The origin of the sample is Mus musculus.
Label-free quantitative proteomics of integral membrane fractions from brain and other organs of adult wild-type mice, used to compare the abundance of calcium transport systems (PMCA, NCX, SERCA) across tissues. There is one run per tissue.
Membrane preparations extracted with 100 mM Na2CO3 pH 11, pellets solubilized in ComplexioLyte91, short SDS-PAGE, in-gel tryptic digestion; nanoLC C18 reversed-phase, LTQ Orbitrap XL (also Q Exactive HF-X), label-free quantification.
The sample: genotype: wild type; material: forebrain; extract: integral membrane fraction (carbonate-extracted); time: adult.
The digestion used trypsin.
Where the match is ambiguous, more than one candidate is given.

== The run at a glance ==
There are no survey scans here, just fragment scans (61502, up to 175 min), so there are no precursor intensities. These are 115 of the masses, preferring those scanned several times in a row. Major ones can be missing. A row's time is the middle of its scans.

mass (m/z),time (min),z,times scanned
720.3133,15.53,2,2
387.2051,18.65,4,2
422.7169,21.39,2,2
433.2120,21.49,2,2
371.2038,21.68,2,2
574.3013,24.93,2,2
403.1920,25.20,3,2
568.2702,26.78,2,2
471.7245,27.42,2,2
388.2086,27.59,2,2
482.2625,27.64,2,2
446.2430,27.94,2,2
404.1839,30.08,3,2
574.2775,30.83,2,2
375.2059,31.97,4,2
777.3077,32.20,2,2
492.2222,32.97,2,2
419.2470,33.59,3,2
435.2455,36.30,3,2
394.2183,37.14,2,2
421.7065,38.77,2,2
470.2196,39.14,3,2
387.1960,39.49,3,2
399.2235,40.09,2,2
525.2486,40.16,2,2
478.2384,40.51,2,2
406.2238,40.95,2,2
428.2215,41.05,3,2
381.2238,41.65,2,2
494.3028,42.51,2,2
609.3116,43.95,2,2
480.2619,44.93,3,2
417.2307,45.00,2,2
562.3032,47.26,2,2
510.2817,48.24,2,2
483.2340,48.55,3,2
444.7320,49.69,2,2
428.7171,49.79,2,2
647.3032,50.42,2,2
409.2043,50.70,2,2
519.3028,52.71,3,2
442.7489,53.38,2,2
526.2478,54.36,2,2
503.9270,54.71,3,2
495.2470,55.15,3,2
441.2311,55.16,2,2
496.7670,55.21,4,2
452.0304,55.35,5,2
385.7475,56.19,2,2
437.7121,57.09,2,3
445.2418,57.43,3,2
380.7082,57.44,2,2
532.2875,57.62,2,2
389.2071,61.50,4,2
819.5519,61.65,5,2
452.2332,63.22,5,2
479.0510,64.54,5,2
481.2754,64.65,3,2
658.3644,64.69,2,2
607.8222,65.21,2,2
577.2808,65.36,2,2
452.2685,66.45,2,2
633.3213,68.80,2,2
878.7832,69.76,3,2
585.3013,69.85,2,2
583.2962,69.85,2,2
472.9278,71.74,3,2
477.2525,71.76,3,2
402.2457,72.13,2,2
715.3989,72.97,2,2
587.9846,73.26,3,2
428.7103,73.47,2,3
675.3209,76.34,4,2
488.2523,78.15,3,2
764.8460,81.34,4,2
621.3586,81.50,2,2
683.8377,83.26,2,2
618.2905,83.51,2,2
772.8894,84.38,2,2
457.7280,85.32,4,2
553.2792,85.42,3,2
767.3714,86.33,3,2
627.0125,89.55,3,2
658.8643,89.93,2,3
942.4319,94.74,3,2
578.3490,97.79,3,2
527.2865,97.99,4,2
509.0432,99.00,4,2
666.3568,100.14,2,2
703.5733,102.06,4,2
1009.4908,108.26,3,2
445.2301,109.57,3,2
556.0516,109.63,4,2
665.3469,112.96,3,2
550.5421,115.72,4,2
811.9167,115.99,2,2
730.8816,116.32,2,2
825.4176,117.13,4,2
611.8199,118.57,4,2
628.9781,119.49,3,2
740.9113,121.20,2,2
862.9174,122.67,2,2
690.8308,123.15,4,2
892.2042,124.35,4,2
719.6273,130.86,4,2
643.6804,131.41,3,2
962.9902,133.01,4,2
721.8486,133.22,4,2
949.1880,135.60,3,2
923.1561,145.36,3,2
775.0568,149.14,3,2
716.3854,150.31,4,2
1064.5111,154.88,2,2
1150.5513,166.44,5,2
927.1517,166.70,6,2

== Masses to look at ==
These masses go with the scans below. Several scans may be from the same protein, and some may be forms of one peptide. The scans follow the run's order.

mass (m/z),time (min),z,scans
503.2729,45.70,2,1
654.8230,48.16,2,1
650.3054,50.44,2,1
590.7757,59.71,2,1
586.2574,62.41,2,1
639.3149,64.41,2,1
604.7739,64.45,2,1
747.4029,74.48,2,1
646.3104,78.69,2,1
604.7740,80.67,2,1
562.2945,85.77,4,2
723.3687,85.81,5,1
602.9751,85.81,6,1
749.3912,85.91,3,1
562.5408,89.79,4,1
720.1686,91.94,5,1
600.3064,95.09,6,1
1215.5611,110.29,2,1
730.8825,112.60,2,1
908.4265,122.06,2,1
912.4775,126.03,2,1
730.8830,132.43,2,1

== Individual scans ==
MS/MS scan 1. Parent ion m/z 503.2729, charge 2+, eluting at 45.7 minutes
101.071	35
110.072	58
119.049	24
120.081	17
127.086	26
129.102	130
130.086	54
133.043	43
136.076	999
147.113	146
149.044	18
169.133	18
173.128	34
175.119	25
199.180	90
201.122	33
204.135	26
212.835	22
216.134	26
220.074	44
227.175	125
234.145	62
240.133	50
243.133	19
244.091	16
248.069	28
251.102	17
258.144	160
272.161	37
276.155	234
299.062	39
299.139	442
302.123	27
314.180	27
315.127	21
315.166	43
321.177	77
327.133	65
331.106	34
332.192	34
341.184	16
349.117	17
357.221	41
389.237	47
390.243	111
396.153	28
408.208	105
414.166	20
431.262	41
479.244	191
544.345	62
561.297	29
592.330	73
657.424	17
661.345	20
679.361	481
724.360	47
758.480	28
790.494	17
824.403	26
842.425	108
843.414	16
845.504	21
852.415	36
Suggested sequence: C(+57.02)STILVQGK (confidence 0.90)
From: Sodium/potassium-transporting ATPase subunit alpha-2 (Atp1a2, Q6PIE5)
What each peak is:
- y1, 147.113
- y2, 204.135
- y3, 332.192
- y4, 431.262
- y4^2+, 216.134
- y5, 544.345
- y6, 657.424
- y7, 758.480
- y8, 845.504
- b2, 248.069
- b3, 349.117
- y1-18, 129.102
- y1-17, 130.086
- y3-18, 314.180
- y3-17, 315.166
- b3-18, 331.106
- a1, 133.043
- a2, 220.074
- imm(Q), 101.071
Further peaks fit a co-eluting peptide: YYSIASSSK/2 at m/z 503.25, with y2 234.145, y3 321.177, b2 327.133, y4 408.208, b3 414.166, y5 479.244, y6 592.330, y7 679.361, y8 842.425

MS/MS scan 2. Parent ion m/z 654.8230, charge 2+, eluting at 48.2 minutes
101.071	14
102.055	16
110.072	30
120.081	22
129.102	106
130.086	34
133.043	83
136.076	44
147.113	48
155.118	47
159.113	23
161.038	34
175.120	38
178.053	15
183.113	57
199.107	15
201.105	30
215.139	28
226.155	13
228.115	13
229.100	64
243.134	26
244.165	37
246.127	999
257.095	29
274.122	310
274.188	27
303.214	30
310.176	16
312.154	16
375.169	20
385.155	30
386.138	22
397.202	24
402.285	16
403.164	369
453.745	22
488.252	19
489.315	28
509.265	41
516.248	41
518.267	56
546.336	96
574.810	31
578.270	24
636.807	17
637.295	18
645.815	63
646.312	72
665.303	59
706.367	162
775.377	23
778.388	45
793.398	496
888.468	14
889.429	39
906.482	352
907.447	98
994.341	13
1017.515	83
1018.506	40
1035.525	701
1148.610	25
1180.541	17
Suggested sequence: C(+57.02)IELSC(+57.02)GSVRK (confidence 0.99)
From: Sodium/potassium-transporting ATPase subunit alpha-2 (Atp1a2, Q6PIE5)
What each peak is:
- y1, 147.113
- y2, 303.214
- y3, 402.285
- y4, 489.315
- y5, 546.336
- y6, 706.367
- y7, 793.398
- y7^2+, 397.202
- y8, 906.482
- y8^2+, 453.745
- y9, 1035.525
- y9^2+, 518.267
- y10, 1148.610
- y10^2+, 574.810
- b2, 274.122
- b3, 403.164
- b4, 516.248
- y1-18, 129.102
- y1-17, 130.086
- y8-18, 888.468
- y9-18, 1017.515
- y9-17, 1018.506
- y9-18^2+, 509.265
- b3-18, 385.155
- a1, 133.043
- a2, 246.127
- a3, 375.169
- a4, 488.252
- parent-18^2+, 645.815
- parent-17^2+, 646.312
- int(IE-28), 215.139
- int(IE), 243.134
- imm(E), 102.055

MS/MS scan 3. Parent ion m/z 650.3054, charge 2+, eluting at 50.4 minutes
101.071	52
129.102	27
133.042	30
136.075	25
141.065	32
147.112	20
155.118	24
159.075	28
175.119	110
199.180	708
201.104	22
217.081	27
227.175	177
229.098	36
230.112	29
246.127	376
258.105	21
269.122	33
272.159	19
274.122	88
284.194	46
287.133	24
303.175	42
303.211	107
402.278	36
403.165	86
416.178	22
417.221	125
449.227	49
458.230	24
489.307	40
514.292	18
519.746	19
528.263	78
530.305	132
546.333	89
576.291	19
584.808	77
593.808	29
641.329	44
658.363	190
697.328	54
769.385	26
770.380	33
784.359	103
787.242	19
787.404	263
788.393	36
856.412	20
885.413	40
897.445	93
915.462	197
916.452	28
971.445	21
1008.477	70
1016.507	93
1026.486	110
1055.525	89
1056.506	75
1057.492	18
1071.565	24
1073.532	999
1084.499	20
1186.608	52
Against scan 2, the neutral mass is about 9.04 Da lighter. Shared peaks include that scan's b2, b3, y1, y2, y3, y4 and y5. Shifted by that mass, divided by the ion's charge: scan 2's y6 to 697.328, y7 to 784.359, y8 to 897.445, y8^2+ to 449.227, y9 to 1026.486.
Suggested sequence: C(+57.02)IELSC(+47.98)GSVRK (confidence 0.90)
From: Sodium/potassium-transporting ATPase subunit alpha-2 (Atp1a2, Q6PIE5)
What each peak is:
- y1, 147.112
- y2, 303.211
- y3, 402.278
- y4, 489.307
- y5, 546.333
- y6, 697.328
- y7, 784.359
- y8, 897.445
- y8^2+, 449.227
- y9, 1026.486
- b2, 274.122
- b3, 403.165
- y1-18, 129.102
- y9-18, 1008.477
- a1, 133.042
- a2, 246.127

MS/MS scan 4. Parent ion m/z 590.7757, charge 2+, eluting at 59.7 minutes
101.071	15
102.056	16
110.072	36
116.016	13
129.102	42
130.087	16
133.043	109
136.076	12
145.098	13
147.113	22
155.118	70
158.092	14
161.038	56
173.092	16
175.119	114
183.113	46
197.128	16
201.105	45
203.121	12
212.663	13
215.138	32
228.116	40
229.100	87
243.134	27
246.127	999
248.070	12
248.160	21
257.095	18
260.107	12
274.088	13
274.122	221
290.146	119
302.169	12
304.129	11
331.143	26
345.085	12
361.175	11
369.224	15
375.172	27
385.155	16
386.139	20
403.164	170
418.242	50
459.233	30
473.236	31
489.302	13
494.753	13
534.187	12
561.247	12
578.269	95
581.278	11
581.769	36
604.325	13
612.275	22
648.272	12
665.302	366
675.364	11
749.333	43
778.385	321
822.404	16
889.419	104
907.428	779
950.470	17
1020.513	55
Compared with scan 2, the neutral mass is about 128.09 Da lighter. The peaks in common include scan 2's b2 and b3. Moved by the same mass: scan 2's y2 to 175.119 (y1 here), y5 to 418.242 (y4 here), y6 to 578.269 (y5 here), y7 to 665.302 (y6 here), y8 to 778.385 (y7 here).
Suggested sequence: C(+57.02)IELSC(+57.02)GSVR (confidence 0.99)
From: Sodium/potassium-transporting ATPase subunit alpha-2 (Atp1a2, Q6PIE5)
What each peak is:
- y1, 175.119
- y4, 418.242
- y5, 578.269
- y6, 665.302
- y7, 778.385
- y8, 907.428
- y9, 1020.513
- b2, 274.122
- b3, 403.164
- y1-17, 158.092
- y5-17, 561.247
- y6-17, 648.272
- y8-18, 889.419
- b3-18, 385.155
- a1, 133.043
- a2, 246.127
- a3, 375.172
- parent-18^2+, 581.769
- int(IE-28), 215.138
- int(IE), 243.134
- int(SC(+57.02)), 248.070
- imm(E), 102.056

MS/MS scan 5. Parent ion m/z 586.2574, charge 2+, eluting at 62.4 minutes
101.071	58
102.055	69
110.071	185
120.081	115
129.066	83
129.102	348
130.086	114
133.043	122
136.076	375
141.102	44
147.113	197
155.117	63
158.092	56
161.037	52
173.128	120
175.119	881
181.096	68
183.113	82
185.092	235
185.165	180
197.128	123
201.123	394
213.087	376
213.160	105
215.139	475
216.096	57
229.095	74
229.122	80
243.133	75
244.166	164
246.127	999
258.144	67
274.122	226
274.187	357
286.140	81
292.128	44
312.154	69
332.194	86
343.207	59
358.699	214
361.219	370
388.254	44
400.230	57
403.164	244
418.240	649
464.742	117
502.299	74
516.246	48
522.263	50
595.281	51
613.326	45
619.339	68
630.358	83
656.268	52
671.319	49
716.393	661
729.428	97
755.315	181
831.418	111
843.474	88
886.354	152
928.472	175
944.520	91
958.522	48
Compared with scan 4, the neutral mass is about 9.04 Da lighter. The peaks in common include that scan's b2, b3, y1 and y4. Moved by the same mass: that scan's y6 to 656.268.
Suggested sequence: C(+57.02)IELSC(+47.98)GSVR (confidence 0.90)
From: Sodium/potassium-transporting ATPase subunit alpha-2 (Atp1a2, Q6PIE5)
What each peak is:
- y1, 175.119
- y2, 274.187
- y3, 361.219
- y4, 418.240
- y6, 656.268
- b2, 274.122
- b3, 403.164
- b4, 516.246
- y1-17, 158.092
- y3-18, 343.207
- y4-18, 400.230
- a1, 133.043
- a2, 246.127
- imm(E), 102.055

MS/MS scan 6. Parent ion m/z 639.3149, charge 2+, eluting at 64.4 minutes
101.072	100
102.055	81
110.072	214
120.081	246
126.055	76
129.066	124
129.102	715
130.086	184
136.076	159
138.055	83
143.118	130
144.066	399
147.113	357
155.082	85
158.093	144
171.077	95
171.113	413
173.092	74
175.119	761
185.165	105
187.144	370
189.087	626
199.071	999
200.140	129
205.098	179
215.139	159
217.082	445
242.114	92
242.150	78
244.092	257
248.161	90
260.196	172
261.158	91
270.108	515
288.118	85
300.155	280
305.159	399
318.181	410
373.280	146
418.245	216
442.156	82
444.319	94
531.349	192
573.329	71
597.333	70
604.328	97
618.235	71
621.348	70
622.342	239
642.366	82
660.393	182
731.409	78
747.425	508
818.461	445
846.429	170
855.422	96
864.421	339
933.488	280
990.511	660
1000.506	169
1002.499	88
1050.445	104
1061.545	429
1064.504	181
Suggested sequence: DTAGDASESALLK (confidence 0.99)
From: Sodium/potassium-transporting ATPase subunit alpha-2 (Atp1a2, Q6PIE5)
What each peak is:
- y1, 147.113
- y2, 260.196
- y3, 373.280
- y4, 444.319
- y5, 531.349
- y6, 660.393
- y7, 747.425
- y8, 818.461
- y9, 933.488
- y10, 990.511
- y11, 1061.545
- b2, 217.082
- b3, 288.118
- b7, 618.235
- y1-18, 129.102
- y1-17, 130.086
- b2-18, 199.071
- b3-18, 270.108
- b5-18, 442.156
- a2, 189.087
- int(AG-28), 101.072
- int(AG), 129.066
- int(TA-18), 155.082
- int(TA), 173.092
- int(AGD), 244.092
- imm(E), 102.055

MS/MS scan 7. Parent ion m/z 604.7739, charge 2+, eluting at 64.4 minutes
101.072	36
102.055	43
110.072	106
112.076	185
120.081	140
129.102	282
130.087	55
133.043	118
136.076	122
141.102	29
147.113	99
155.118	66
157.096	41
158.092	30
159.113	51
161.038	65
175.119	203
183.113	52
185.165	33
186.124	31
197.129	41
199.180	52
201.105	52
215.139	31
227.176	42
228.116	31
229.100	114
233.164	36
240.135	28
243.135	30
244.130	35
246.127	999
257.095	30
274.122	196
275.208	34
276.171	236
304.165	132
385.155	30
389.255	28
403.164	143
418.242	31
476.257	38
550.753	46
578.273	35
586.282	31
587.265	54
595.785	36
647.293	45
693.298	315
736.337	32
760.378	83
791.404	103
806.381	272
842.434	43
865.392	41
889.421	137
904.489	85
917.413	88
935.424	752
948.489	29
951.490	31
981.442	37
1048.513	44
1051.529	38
Compared with scan 4, this peptide measures about 28.00 Da heavier. Shared peaks include scan 4's b2, b3, y1, y4 and y5. Moved by the same mass: scan 4's y6 to 693.298, y7 to 806.381, y8 to 935.424, y9 to 1048.513.
Suggested sequence: C(+57.02)IELS(+27.99)C(+57.02)GSVR (confidence 0.90)
From: Sodium/potassium-transporting ATPase subunit alpha-2 (Atp1a2, Q6PIE5)
What each peak is:
- y1, 175.119
- y4, 418.242
- y5, 578.273
- y6, 693.298
- y7, 806.381
- y8, 935.424
- y9, 1048.513
- b2, 274.122
- b3, 403.164
- y1-17, 158.092
- y8-18, 917.413
- b3-18, 385.155
- a1, 133.043
- a2, 246.127
- int(IE-28), 215.139
- int(IE), 243.135
- int(GSV), 244.130
- imm(E), 102.055

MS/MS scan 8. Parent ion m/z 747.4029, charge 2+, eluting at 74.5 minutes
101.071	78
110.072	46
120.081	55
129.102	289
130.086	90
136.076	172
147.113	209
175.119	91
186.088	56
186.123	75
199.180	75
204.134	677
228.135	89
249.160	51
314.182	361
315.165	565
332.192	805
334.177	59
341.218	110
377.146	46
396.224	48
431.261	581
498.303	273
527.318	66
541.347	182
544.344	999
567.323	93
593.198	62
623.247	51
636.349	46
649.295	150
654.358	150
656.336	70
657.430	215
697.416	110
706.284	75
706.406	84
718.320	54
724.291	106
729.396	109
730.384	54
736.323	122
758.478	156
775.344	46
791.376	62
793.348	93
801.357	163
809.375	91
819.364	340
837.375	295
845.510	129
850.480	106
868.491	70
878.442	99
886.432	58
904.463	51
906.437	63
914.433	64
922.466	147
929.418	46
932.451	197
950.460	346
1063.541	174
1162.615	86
Against scan 1, this peptide measures about 488.26 Da heavier. Shared peaks include that scan's y1, y2, y3, y4, y5, y6, y7 and y8. Shifted by that mass: scan 1's b2 to 736.323 (b6 here), b3 to 837.375 (b7 here).
Suggested sequence: ILDRC(+47.98)STILVQGK (confidence 0.90)
From: Sodium/potassium-transporting ATPase subunit alpha-2 (Atp1a2, Q6PIE5)
What each peak is:
- y1, 147.113
- y2, 204.134
- y3, 332.192
- y4, 431.261
- y5, 544.344
- y6, 657.430
- y7, 758.478
- y8, 845.510
- b4, 498.303
- b5, 649.295
- b6, 736.323
- b7, 837.375
- b8, 950.460
- b9, 1063.541
- b10, 1162.615
- y1-18, 129.102
- y1-17, 130.086
- y2-18, 186.123
- y3-18, 314.182
- y3-17, 315.165
- y5-17, 527.318
- b6-18, 718.320
- b7-18, 819.364
- b8-18, 932.451
- a2, 199.180
- a8, 922.466
- int(QG), 186.088
- int(VQ), 228.135
- int(LVQ), 341.218
- imm(Q), 101.071

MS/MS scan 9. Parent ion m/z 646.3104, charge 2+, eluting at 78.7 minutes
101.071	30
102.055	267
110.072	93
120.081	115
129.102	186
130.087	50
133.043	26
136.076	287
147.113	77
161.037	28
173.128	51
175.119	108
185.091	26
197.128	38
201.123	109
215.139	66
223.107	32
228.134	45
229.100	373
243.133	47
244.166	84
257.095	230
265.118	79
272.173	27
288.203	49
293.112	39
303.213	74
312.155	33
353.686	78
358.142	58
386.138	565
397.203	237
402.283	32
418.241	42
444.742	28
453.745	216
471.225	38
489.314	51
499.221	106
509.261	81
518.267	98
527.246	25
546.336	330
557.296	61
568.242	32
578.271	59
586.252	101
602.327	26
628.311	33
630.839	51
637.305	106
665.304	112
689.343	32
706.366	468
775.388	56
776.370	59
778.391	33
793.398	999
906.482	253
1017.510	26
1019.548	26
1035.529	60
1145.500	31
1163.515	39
Relative to scan 2, the neutral mass is about 17.03 Da lighter. Shared peaks include that scan's y5, y6, y7, y7^2+, y8, y8^2+, y9 and y9^2+. Moved by the same mass: that scan's b2 to 257.095, b3 to 386.138, b4 to 499.221.
Suggested sequence: C(+39.99)IELSC(+57.02)GSVRK (confidence 0.75)
From: Sodium/potassium-transporting ATPase subunit alpha-2 (Atp1a2, Q6PIE5), if the peptide is right
What each peak is:
- y1, 147.113
- y2, 303.213
- y3, 402.283
- y4, 489.314
- y5, 546.336
- y6, 706.366
- y6^2+, 353.686
- y7, 793.398
- y7^2+, 397.203
- y8, 906.482
- y8^2+, 453.745
- y9, 1035.529
- y9^2+, 518.267
- b2, 257.095
- b3, 386.138
- b4, 499.221
- b5, 586.252
- b10, 1145.500
- y1-18, 129.102
- y1-17, 130.087
- y6-17, 689.343
- y7-18, 775.388
- y7-17, 776.370
- y8-18^2+, 444.742
- y9-18, 1017.510
- y9-18^2+, 509.261
- b5-18, 568.242
- a2, 229.100
- a3, 358.142
- a4, 471.225
- parent-18^2+, 637.305
- int(LS-28), 173.128
- int(LS), 201.123
- int(IE-28), 215.139
- int(IE), 243.133
- imm(E), 102.055
- imm(C(cam)), 133.043

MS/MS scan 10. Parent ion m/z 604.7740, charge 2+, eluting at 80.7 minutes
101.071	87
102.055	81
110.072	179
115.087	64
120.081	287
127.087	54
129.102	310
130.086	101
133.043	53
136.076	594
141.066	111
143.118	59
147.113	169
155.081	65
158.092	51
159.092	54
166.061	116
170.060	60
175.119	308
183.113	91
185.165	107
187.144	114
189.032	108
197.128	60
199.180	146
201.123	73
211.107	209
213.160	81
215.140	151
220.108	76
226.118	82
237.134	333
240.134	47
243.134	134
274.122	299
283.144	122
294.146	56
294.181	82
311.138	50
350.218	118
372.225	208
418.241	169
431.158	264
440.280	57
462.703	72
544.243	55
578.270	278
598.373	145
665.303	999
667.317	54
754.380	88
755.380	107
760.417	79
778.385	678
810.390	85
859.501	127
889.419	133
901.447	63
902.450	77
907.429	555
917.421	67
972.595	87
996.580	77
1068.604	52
Same precursor as scan 7, but 16 min later. A modification may sit on another residue here, which would move the fragments between the two sites. Shared peaks include scan 7's y1, y4 and y5.
Suggested sequence: (+27.99)-C(+57.02)IELSC(+57.02)GSVR (confidence 0.90)
From: Sodium/potassium-transporting ATPase subunit alpha-2 (Atp1a2, Q6PIE5)
What each peak is:
- y1, 175.119
- y4, 418.241
- y5, 578.270
- y6, 665.303
- y7, 778.385
- y8, 907.429
- b1, 189.032
- b3, 431.158
- b4, 544.243
- y1-17, 158.092
- y8-18, 889.419
- a2, 274.122
- imm(E), 102.055
- imm(C(cam)), 133.043

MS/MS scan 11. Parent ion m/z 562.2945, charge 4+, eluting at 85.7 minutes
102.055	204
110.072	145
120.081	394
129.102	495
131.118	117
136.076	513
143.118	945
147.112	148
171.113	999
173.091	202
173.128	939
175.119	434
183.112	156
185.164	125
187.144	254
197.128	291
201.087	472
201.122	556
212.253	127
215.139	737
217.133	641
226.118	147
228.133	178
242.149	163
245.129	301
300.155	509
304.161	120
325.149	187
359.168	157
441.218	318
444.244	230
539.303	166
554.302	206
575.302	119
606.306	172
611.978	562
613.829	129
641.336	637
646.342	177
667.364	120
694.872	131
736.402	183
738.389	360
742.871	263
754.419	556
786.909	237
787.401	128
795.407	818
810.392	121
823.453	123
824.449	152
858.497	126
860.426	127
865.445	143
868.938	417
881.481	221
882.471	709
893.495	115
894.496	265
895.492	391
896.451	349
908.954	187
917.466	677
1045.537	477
Suggested sequence: VAEIPFNSTNKYQLSIHER (confidence 0.99)
From: Sodium/potassium-transporting ATPase subunit alpha-2 (Atp1a2, Q6PIE5)
What each peak is:
- y1, 175.119
- y2, 304.161
- y3, 441.218
- y4, 554.302
- y5, 641.336
- y6, 754.419
- y7, 882.471
- y8, 1045.537
- y11^2+, 694.872
- y12^2+, 738.389
- y13^2+, 795.407
- y14^2+, 868.938
- y15^2+, 917.466
- y15^3+, 611.978
- b2, 171.113
- b3, 300.155
- y6-18, 736.402
- y7-17, 865.445
- y14-17^2+, 860.426
- y15-17^2+, 908.954
- a2, 143.118
- int(AE-28), 173.091
- int(LS-28), 173.128
- int(LS-18), 183.112
- int(AE), 201.087
- int(LS), 201.122
- int(PF-28), 217.133
- int(QL), 242.149
- int(PF), 245.129
- int(PFN), 359.168
- imm(E), 102.055
- imm(H), 110.072
- imm(F), 120.081
- imm(Y), 136.076

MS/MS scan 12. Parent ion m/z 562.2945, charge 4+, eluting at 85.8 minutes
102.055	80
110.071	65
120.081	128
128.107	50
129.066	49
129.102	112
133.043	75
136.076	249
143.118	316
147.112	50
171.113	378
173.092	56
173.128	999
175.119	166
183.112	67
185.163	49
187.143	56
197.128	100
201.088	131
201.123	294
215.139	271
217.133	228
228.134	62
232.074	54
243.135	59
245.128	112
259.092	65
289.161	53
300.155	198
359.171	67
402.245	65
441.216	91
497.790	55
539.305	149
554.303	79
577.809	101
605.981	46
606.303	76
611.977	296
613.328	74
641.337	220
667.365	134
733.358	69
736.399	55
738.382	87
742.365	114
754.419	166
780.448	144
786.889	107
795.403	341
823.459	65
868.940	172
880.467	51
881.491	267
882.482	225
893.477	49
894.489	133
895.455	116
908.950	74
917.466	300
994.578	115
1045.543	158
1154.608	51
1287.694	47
The same precursor as scan 11 and at about the same time. The peaks in common include scan 11's y6, y7, y8, y12^2+, y13^2+, y14^2+, y15^2+ and y15^3+.
Suggested sequence: VAEIPFNSTNKYQLSIHER (confidence 0.99)
From: Sodium/potassium-transporting ATPase subunit alpha-2 (Atp1a2, Q6PIE5)
What each peak is:
- y1, 175.119
- y3, 441.216
- y4, 554.303
- y5, 641.337
- y6, 754.419
- y7, 882.482
- y8, 1045.543
- y12^2+, 738.382
- y13^2+, 795.403
- y14^2+, 868.940
- y15^2+, 917.466
- y15^3+, 611.977
- b2, 171.113
- b3, 300.155
- y13-17^2+, 786.889
- y15-17^2+, 908.950
- a2, 143.118
- int(AE-28), 173.092
- int(LS-28), 173.128
- int(LS-18), 183.112
- int(AE), 201.088
- int(LS), 201.123
- int(EI-28), 215.139
- int(PF-28), 217.133
- int(EI), 243.135
- int(PF), 245.128
- int(PFN), 359.171
- imm(E), 102.055
- imm(H), 110.071
- imm(F), 120.081
- imm(Y), 136.076

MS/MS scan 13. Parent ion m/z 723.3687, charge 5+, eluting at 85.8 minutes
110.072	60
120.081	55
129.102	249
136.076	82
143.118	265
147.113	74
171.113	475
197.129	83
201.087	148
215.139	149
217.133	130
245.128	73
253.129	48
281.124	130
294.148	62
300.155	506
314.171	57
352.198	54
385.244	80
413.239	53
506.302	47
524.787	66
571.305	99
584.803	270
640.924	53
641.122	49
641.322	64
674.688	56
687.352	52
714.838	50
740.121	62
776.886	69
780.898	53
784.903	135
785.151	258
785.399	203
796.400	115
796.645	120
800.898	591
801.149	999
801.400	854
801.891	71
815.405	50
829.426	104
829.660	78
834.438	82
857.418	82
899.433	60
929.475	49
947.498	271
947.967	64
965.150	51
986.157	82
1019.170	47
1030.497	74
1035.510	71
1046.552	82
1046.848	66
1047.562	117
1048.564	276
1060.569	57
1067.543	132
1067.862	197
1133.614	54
Suggested sequence: VAEIPFNSTNKYQLSIHEREDSPQSHVLVM(+15.99)K (confidence 0.90)
From: Sodium/potassium-transporting ATPase subunit alpha-2 (Atp1a2, Q6PIE5)
What each peak is:
- y1, 147.113
- y2, 294.148
- y4, 506.302
- y9^3+, 352.198
- y10^2+, 571.305
- y25^3+, 986.157
- b2, 171.113
- b3, 300.155
- b4, 413.239
- y1-18, 129.102
- a2, 143.118
- a4, 385.244
- int(AEI), 314.171
- imm(H), 110.072
- imm(F), 120.081
- imm(Y), 136.076

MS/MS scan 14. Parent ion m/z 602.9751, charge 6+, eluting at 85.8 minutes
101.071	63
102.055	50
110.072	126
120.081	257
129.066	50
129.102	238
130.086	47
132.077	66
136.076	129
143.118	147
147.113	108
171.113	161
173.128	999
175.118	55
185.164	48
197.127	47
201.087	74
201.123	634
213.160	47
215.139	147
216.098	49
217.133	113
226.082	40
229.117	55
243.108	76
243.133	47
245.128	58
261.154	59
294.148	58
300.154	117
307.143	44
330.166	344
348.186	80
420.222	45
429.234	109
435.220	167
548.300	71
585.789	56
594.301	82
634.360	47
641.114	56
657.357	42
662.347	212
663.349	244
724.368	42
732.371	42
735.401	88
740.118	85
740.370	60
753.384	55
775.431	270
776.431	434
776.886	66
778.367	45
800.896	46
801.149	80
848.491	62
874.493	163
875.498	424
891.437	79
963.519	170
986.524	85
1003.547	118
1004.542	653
Same neutral mass as scan 13, in a different charge state and at about the same time. The peaks in common include that scan's b2, b3, y1 and y2.
Suggested sequence: VAEIPFNSTNKYQLSIHEREDSPQSHVLVM(+15.99)K (confidence 0.60)
From: Sodium/potassium-transporting ATPase subunit alpha-2 (Atp1a2, Q6PIE5), if the peptide is right
What each peak is:
- y1, 147.113
- y2, 294.148
- b2, 171.113
- b3, 300.154
- b6, 657.357
- y1-18, 129.102
- y1-17, 130.086
- b7-18, 753.384
- a2, 143.118
- imm(Q), 101.071
- imm(E), 102.055
- imm(H), 110.072
- imm(F), 120.081
- imm(Y), 136.076
Further peaks fit a co-eluting peptide: SLEVLNLSSNK/2 at m/z 602.33, with b2 201.123, y2 261.154, b3 330.166, y3 348.186, b4 429.234, y4 435.220, y5 548.300, y6 662.347, y7 775.431, y8 874.493, y9 1003.547

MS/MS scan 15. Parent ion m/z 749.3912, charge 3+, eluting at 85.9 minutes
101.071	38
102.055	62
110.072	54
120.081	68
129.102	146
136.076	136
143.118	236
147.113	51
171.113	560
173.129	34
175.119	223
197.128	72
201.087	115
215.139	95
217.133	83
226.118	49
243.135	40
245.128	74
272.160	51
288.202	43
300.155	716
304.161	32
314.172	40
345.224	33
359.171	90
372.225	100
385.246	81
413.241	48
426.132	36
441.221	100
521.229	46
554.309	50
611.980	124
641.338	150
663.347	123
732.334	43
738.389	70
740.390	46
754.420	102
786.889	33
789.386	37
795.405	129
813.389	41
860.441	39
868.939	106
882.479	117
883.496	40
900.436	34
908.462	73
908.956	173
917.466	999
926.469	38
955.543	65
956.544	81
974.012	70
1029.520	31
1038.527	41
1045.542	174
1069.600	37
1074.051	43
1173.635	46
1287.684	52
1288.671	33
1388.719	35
The same neutral mass as scan 11, in a different charge state and at about the same time. Shared peaks include that scan's y5, y6, y7, y8, y12^2+, y13^2+, y14^2+ and y15^2+.
Suggested sequence: VAEIPFNSTNKYQLSIHER (confidence 0.99)
From: Sodium/potassium-transporting ATPase subunit alpha-2 (Atp1a2, Q6PIE5)
What each peak is:
- y1, 175.119
- y2, 304.161
- y3, 441.221
- y4, 554.309
- y5, 641.338
- y6, 754.420
- y7, 882.479
- y8, 1045.542
- y9, 1173.635
- y10, 1287.684
- y11, 1388.719
- y12^2+, 738.389
- y13^2+, 795.405
- y14^2+, 868.939
- y15^2+, 917.466
- y16^2+, 974.012
- y17^2+, 1038.527
- y18^2+, 1074.051
- b2, 171.113
- b3, 300.155
- b4, 413.241
- y13-17^2+, 786.889
- y15-18^2+, 908.462
- y15-17^2+, 908.956
- y17-18^2+, 1029.520
- a2, 143.118
- a3, 272.160
- a4, 385.246
- int(AE), 201.087
- int(EI-28), 215.139
- int(PF-28), 217.133
- int(EI), 243.135
- int(PF), 245.128
- int(AEI), 314.172
- int(PFN), 359.171
- imm(Q), 101.071
- imm(E), 102.055
- imm(H), 110.072
- imm(F), 120.081
- imm(Y), 136.076

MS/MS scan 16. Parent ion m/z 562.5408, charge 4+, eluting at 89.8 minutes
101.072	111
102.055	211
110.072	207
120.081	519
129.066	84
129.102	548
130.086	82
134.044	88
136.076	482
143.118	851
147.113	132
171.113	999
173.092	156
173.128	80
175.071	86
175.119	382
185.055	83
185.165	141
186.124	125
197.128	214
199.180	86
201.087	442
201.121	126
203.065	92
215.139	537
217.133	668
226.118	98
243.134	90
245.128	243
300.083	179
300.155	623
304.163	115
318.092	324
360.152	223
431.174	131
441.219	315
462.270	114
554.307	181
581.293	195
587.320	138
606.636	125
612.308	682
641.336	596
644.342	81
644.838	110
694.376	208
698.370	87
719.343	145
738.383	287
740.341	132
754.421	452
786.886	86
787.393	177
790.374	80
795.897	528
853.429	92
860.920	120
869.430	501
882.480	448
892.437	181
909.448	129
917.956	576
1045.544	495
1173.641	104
Relative to scan 15, the neutral mass is about 0.98 Da heavier. Shared peaks include that scan's y3, y4, y5, y6, y7, y8, y9 and y12^2+. Shifted by that mass, divided by the ion's charge: scan 15's y13^2+ to 795.897, y14^2+ to 869.430, y15^2+ to 917.956.
Suggested sequence: VAEIPFN(+0.98)STNKYQLSIHER (confidence 0.95)
From: Sodium/potassium-transporting ATPase subunit alpha-2 (Atp1a2, Q6PIE5)
What each peak is:
- y1, 175.119
- y2, 304.163
- y3, 441.219
- y4, 554.307
- y5, 641.336
- y6, 754.421
- y7, 882.480
- y8, 1045.544
- y9, 1173.641
- y9^2+, 587.320
- y10^2+, 644.342
- y12^2+, 738.383
- y13^2+, 795.897
- y14^2+, 869.430
- y15^2+, 917.956
- y15^3+, 612.308
- b2, 171.113
- b3, 300.155
- y13-18^2+, 786.886
- y14-17^2+, 860.920
- y15-17^2+, 909.448
- a2, 143.118
- int(AE-28), 173.092
- int(N(+0.98)S-28), 175.071
- int(N(+0.98)S-18), 185.055
- int(AE), 201.087
- int(N(+0.98)S), 203.065
- int(EI-28), 215.139
- int(PF-28), 217.133
- int(EI), 243.134
- int(PF), 245.128
- int(PFN(+0.98)), 360.152
- imm(Q), 101.072
- imm(E), 102.055
- imm(H), 110.072
- imm(F), 120.081
- imm(Y), 136.076
- y10^2+ iso1, 644.838

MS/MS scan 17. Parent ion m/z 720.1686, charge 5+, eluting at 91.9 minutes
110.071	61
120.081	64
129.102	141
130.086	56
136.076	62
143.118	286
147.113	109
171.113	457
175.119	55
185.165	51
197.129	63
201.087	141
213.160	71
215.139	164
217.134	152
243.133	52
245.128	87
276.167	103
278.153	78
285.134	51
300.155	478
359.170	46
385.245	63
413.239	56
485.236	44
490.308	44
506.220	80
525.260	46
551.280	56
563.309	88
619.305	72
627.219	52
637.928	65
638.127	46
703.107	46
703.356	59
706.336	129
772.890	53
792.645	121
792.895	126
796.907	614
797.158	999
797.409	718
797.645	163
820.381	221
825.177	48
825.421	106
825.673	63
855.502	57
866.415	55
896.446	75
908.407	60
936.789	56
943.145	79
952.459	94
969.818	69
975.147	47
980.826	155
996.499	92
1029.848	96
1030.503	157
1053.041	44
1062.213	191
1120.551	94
Relative to scan 13, the neutral mass is about 16.00 Da lighter. Shared peaks include that scan's b2, b3, b4 and y1. Moved by the same mass, divided by the ion's charge: scan 13's y2 to 278.153, y4 to 490.308, y10^2+ to 563.309, y25^3+ to 980.826.
Suggested sequence: VAEIPFNSTNKYQLSIHEREDSPQSHVLVMK (confidence 0.90)
From: Sodium/potassium-transporting ATPase subunit alpha-2 (Atp1a2, Q6PIE5)
What each peak is:
- y1, 147.113
- y2, 278.153
- y4, 490.308
- y10^2+, 563.309
- y15^2+, 896.446
- y17^2+, 996.499
- y18^2+, 1053.041
- y25^3+, 980.826
- y26^3+, 1029.848
- b2, 171.113
- b3, 300.155
- b4, 413.239
- y1-18, 129.102
- y1-17, 130.086
- a2, 143.118
- a4, 385.245
- int(PFN), 359.170
- imm(H), 110.071
- imm(F), 120.081
- imm(Y), 136.076

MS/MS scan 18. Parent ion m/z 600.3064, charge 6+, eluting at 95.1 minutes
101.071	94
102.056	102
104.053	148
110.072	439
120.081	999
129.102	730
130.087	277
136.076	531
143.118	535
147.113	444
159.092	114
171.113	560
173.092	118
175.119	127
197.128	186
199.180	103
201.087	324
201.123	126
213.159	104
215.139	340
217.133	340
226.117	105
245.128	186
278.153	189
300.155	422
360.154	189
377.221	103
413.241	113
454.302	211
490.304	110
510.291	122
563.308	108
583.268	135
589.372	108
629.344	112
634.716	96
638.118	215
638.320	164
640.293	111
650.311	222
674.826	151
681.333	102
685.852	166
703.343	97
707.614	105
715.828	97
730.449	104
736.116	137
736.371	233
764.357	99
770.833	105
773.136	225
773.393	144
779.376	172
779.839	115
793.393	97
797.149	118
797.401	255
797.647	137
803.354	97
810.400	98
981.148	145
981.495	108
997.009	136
The same neutral mass as scan 17, at another charge, but 3 min later. Shared peaks include scan 17's b2, b3, b4, y1, y2, y4 and y10^2+.
Suggested sequence: VAEIPFNSTNKYQLSIHEREDSPQSHVLVMK (confidence 0.90)
From: Sodium/potassium-transporting ATPase subunit alpha-2 (Atp1a2, Q6PIE5)
What each peak is:
- y1, 147.113
- y2, 278.153
- y3, 377.221
- y4, 490.304
- y5, 589.372
- y10^2+, 563.308
- b2, 171.113
- b3, 300.155
- b4, 413.241
- b5, 510.291
- y1-18, 129.102
- y1-17, 130.087
- a2, 143.118
- int(AE-28), 173.092
- int(AE), 201.087
- int(LS), 201.123
- int(VL), 213.159
- int(PF-28), 217.133
- int(PQ), 226.117
- int(PF), 245.128
- imm(Q), 101.071
- imm(E), 102.056
- imm(M), 104.053
- imm(H), 110.072
- imm(F), 120.081
- imm(Y), 136.076

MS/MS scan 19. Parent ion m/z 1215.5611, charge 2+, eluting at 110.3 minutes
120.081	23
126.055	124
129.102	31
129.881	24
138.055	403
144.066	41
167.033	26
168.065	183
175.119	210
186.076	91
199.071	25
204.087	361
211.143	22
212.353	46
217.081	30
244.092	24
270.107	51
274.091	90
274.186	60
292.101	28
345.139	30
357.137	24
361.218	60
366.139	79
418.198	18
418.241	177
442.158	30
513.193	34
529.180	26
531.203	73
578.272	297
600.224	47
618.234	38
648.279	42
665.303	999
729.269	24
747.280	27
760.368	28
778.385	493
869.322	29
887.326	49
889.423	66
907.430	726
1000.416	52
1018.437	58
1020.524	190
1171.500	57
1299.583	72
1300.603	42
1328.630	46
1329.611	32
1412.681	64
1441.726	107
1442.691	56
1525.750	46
Against scan 5, this peptide measures about 1258.61 Da heavier. Shared peaks include scan 5's y1, y2, y3 and y4.
Suggested sequence: DTAGDASESALLKC(+47.98)IELSC(+57.02)GSVR (confidence 0.85)
From: Sodium/potassium-transporting ATPase subunit alpha-2 (Atp1a2, Q6PIE5)
What each peak is:
- y1, 175.119
- y2, 274.186
- y3, 361.218
- y4, 418.241
- y5, 578.272
- y6, 665.303
- y7, 778.385
- y8, 907.430
- y9, 1020.524
- y10, 1171.500
- y11, 1299.583
- y12, 1412.681
- y13, 1525.750
- b2, 217.081
- b4, 345.139
- b6, 531.203
- b7, 618.234
- b8, 747.280
- b11, 1018.437
- y6-17, 648.279
- y7-18, 760.368
- y8-18, 889.423
- b2-18, 199.071
- b3-18, 270.107
- b5-18, 442.158
- b6-18, 513.193
- b7-18, 600.224
- b8-18, 729.269
- b10-18, 887.326
- b11-18, 1000.416
- int(AGD), 244.092

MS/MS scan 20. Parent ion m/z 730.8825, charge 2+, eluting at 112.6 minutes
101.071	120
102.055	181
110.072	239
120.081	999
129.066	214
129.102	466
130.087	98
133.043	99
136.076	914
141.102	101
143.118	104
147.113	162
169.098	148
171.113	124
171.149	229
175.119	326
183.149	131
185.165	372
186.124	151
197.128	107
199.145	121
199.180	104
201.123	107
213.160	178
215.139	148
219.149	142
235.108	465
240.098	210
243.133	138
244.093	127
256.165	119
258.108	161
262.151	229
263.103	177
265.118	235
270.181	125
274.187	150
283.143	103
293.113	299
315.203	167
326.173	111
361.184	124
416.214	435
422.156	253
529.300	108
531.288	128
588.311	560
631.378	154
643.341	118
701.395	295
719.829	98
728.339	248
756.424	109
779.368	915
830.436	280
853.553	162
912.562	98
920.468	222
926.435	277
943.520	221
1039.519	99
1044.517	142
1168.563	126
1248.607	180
Suggested sequence: VLGFC(+57.02)QLNLPS(+27.99)GK (confidence 0.70)
From: Sodium/potassium-transporting ATPase subunit alpha-2 (Atp1a2, Q6PIE5), if the peptide is right
What each peak is:
- y1, 147.113
- y4, 416.214
- y5, 529.300
- y6, 643.341
- y7, 756.424
- y9, 1044.517
- y11, 1248.607
- b2, 213.160
- b3, 270.181
- y1-18, 129.102
- y1-17, 130.087
- y2-18, 186.124
- a2, 185.165
- int(LPS(+27.99)), 326.173
- imm(Q), 101.071
- imm(F), 120.081
- imm(C(cam)), 133.043

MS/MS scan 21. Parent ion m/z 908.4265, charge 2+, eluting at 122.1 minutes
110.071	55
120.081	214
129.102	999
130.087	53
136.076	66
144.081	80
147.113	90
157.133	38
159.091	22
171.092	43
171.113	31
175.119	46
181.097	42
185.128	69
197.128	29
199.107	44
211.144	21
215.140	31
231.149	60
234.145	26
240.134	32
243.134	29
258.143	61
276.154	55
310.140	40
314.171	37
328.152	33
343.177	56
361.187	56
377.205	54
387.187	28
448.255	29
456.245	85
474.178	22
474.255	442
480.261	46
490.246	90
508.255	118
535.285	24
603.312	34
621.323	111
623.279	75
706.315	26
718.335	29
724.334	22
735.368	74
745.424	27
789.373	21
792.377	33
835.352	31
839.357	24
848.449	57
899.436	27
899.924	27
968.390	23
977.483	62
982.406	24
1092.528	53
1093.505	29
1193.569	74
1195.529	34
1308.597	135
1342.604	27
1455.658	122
Suggested sequence: (+27.99)-GFKFDTDELNFPTEK (confidence 0.85)
From: Sodium/potassium-transporting ATPase subunit alpha-2 (Atp1a2, Q6PIE5)
What each peak is:
- y1, 147.113
- y2, 276.154
- y3, 377.205
- y4, 474.255
- y5, 621.323
- y6, 735.368
- y7, 848.449
- y8, 977.483
- y9, 1092.528
- y10, 1193.569
- y11, 1308.597
- y12, 1455.658
- y13^2+, 792.377
- b3, 361.187
- b4, 508.255
- b5, 623.279
- b6, 724.334
- b7, 839.357
- b8, 968.390
- b10, 1195.529
- b11, 1342.604
- y1-18, 129.102
- y1-17, 130.087
- y2-18, 258.143
- y4-18, 456.245
- y5-18, 603.312
- y6-17, 718.335
- b3-18, 343.177
- b4-18, 490.246
- b6-18, 706.315
- a4, 480.261
- parent-17^2+, 899.924
- int(PT-28), 171.113
- int(PT-18), 181.097
- int(PT), 199.107
- int(EL-28), 215.140
- int(EL), 243.134
- int(PTE-18), 310.140
- int(PTE), 328.152
- imm(F), 120.081

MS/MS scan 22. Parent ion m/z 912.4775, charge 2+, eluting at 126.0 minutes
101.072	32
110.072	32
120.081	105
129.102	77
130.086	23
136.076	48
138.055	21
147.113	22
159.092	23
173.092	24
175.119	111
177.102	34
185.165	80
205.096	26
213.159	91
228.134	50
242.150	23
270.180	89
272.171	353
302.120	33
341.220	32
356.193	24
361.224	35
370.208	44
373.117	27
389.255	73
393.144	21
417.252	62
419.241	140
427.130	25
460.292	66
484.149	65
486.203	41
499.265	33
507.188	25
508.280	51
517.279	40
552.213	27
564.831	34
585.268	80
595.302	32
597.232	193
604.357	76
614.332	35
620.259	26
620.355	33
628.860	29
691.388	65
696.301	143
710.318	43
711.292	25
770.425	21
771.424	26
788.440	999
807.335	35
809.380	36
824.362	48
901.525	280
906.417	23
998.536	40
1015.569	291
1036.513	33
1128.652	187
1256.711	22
Suggested sequence: VLGFC(+47.98)QLNLPSGKFPR (confidence 0.90)
From: Sodium/potassium-transporting ATPase subunit alpha-2 (Atp1a2, Q6PIE5)
What each peak is:
- y1, 175.119
- y2, 272.171
- y3, 419.241
- y5, 604.357
- y6, 691.388
- y7, 788.440
- y8, 901.525
- y9, 1015.569
- y10, 1128.652
- y10^2+, 564.831
- y11, 1256.711
- y11^2+, 628.860
- b2, 213.159
- b3, 270.180
- b4, 417.252
- b6, 696.301
- b7, 809.380
- b9, 1036.513
- y7-18, 770.425
- y9-17, 998.536
- a2, 185.165
- a4, 389.255
- int(GF-28), 177.102
- int(GF), 205.096
- int(LN), 228.134
- int(QL), 242.150
- int(LNL), 341.220
- int(QLN), 356.193
- int(PSGK), 370.208
- int(C(+47.98)QL), 393.144
- int(FC(+47.98)Q), 427.130
- int(GFC(+47.98)Q), 484.149
- int(C(+47.98)QLN), 507.188
- int(PSGKF), 517.279
- int(PSGKFP), 614.332
- imm(Q), 101.072
- imm(F), 120.081

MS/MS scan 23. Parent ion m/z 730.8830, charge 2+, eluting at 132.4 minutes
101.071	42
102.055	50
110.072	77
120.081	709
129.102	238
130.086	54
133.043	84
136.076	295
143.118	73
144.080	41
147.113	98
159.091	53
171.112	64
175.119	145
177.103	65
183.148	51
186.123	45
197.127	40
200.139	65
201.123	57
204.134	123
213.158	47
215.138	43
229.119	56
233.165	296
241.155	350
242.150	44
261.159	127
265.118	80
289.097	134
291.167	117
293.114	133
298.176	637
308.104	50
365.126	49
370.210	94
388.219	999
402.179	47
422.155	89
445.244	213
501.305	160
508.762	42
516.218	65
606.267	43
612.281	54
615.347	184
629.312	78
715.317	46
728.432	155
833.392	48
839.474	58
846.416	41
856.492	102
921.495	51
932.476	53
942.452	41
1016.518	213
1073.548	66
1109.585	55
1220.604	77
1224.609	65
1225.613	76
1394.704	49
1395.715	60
Suggested sequence: (+27.99)-VLGFC(+57.02)QLNLPSGK (confidence 0.85)
From: Sodium/potassium-transporting ATPase subunit alpha-2 (Atp1a2, Q6PIE5)
What each peak is:
- y1, 147.113
- y2, 204.134
- y3, 291.167
- y4, 388.219
- y5, 501.305
- y6, 615.347
- y7, 728.432
- y8, 856.492
- y9, 1016.518
- y9^2+, 508.762
- y11, 1220.604
- b2, 241.155
- b3, 298.176
- b4, 445.244
- b7, 846.416
- b9, 1073.548
- y1-18, 129.102
- y1-17, 130.086
- y2-18, 186.123
- y4-18, 370.210
- b6-18, 715.317
- b8-18, 942.452
- a2, 213.158
- int(LG-28), 143.118
- int(LG), 171.112
- int(QL), 242.150
- int(C(+57.02)Q), 289.097
- int(FC(+57.02)), 308.104
- int(GFC(+57.02)), 365.126
- int(C(+57.02)QL), 402.179
- imm(Q), 101.071
- imm(F), 120.081
- imm(C(cam)), 133.043

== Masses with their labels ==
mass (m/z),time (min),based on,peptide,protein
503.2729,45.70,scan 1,C(+57.02)STILVQGK,Atp1a2
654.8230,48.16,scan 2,C(+57.02)IELSC(+57.02)GSVRK,Atp1a2
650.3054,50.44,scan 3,C(+57.02)IELSC(+47.98)GSVRK,Atp1a2
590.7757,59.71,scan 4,C(+57.02)IELSC(+57.02)GSVR,Atp1a2
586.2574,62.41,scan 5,C(+57.02)IELSC(+47.98)GSVR,Atp1a2
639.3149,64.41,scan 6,DTAGDASESALLK,Atp1a2
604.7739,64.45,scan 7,C(+57.02)IELS(+27.99)C(+57.02)GSVR,Atp1a2
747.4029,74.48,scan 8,ILDRC(+47.98)STILVQGK,Atp1a2
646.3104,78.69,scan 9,C(+39.99)IELSC(+57.02)GSVRK (uncertain),"Atp1a2, if the peptide is right"
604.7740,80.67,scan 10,(+27.99)-C(+57.02)IELSC(+57.02)GSVR,Atp1a2
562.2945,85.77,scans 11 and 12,VAEIPFNSTNKYQLSIHER,Atp1a2
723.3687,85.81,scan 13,VAEIPFNSTNKYQLSIHEREDSPQSHVLVM(+15.99)K,Atp1a2
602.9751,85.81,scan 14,VAEIPFNSTNKYQLSIHEREDSPQSHVLVM(+15.99)K (uncertain),"Atp1a2, if the peptide is right"
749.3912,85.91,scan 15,VAEIPFNSTNKYQLSIHER,Atp1a2
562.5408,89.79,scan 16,VAEIPFN(+0.98)STNKYQLSIHER,Atp1a2
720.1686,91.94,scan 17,VAEIPFNSTNKYQLSIHEREDSPQSHVLVMK,Atp1a2
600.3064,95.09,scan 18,VAEIPFNSTNKYQLSIHEREDSPQSHVLVMK,Atp1a2
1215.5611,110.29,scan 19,DTAGDASESALLKC(+47.98)IELSC(+57.02)GSVR,Atp1a2
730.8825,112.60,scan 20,VLGFC(+57.02)QLNLPS(+27.99)GK (uncertain),"Atp1a2, if the peptide is right"
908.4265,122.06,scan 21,(+27.99)-GFKFDTDELNFPTEK,Atp1a2
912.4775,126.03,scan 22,VLGFC(+47.98)QLNLPSGKFPR,Atp1a2
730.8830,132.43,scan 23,(+27.99)-VLGFC(+57.02)QLNLPSGK,Atp1a2

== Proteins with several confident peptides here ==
- Scans 1, 2, 3, 4, 5, 6, 7, 8, 10, 11, 12, 13, 15, 16, 17, 18, 19, 21, 22 and 23: 11 peptides of Sodium/potassium-transporting ATPase subunit alpha-2 (Atp1a2, Q6PIE5). These scans cover residues 444-467, 475-505, 511-523 and 549-579 of its 1020 residues. Scans 9, 14 and 20 may belong here too.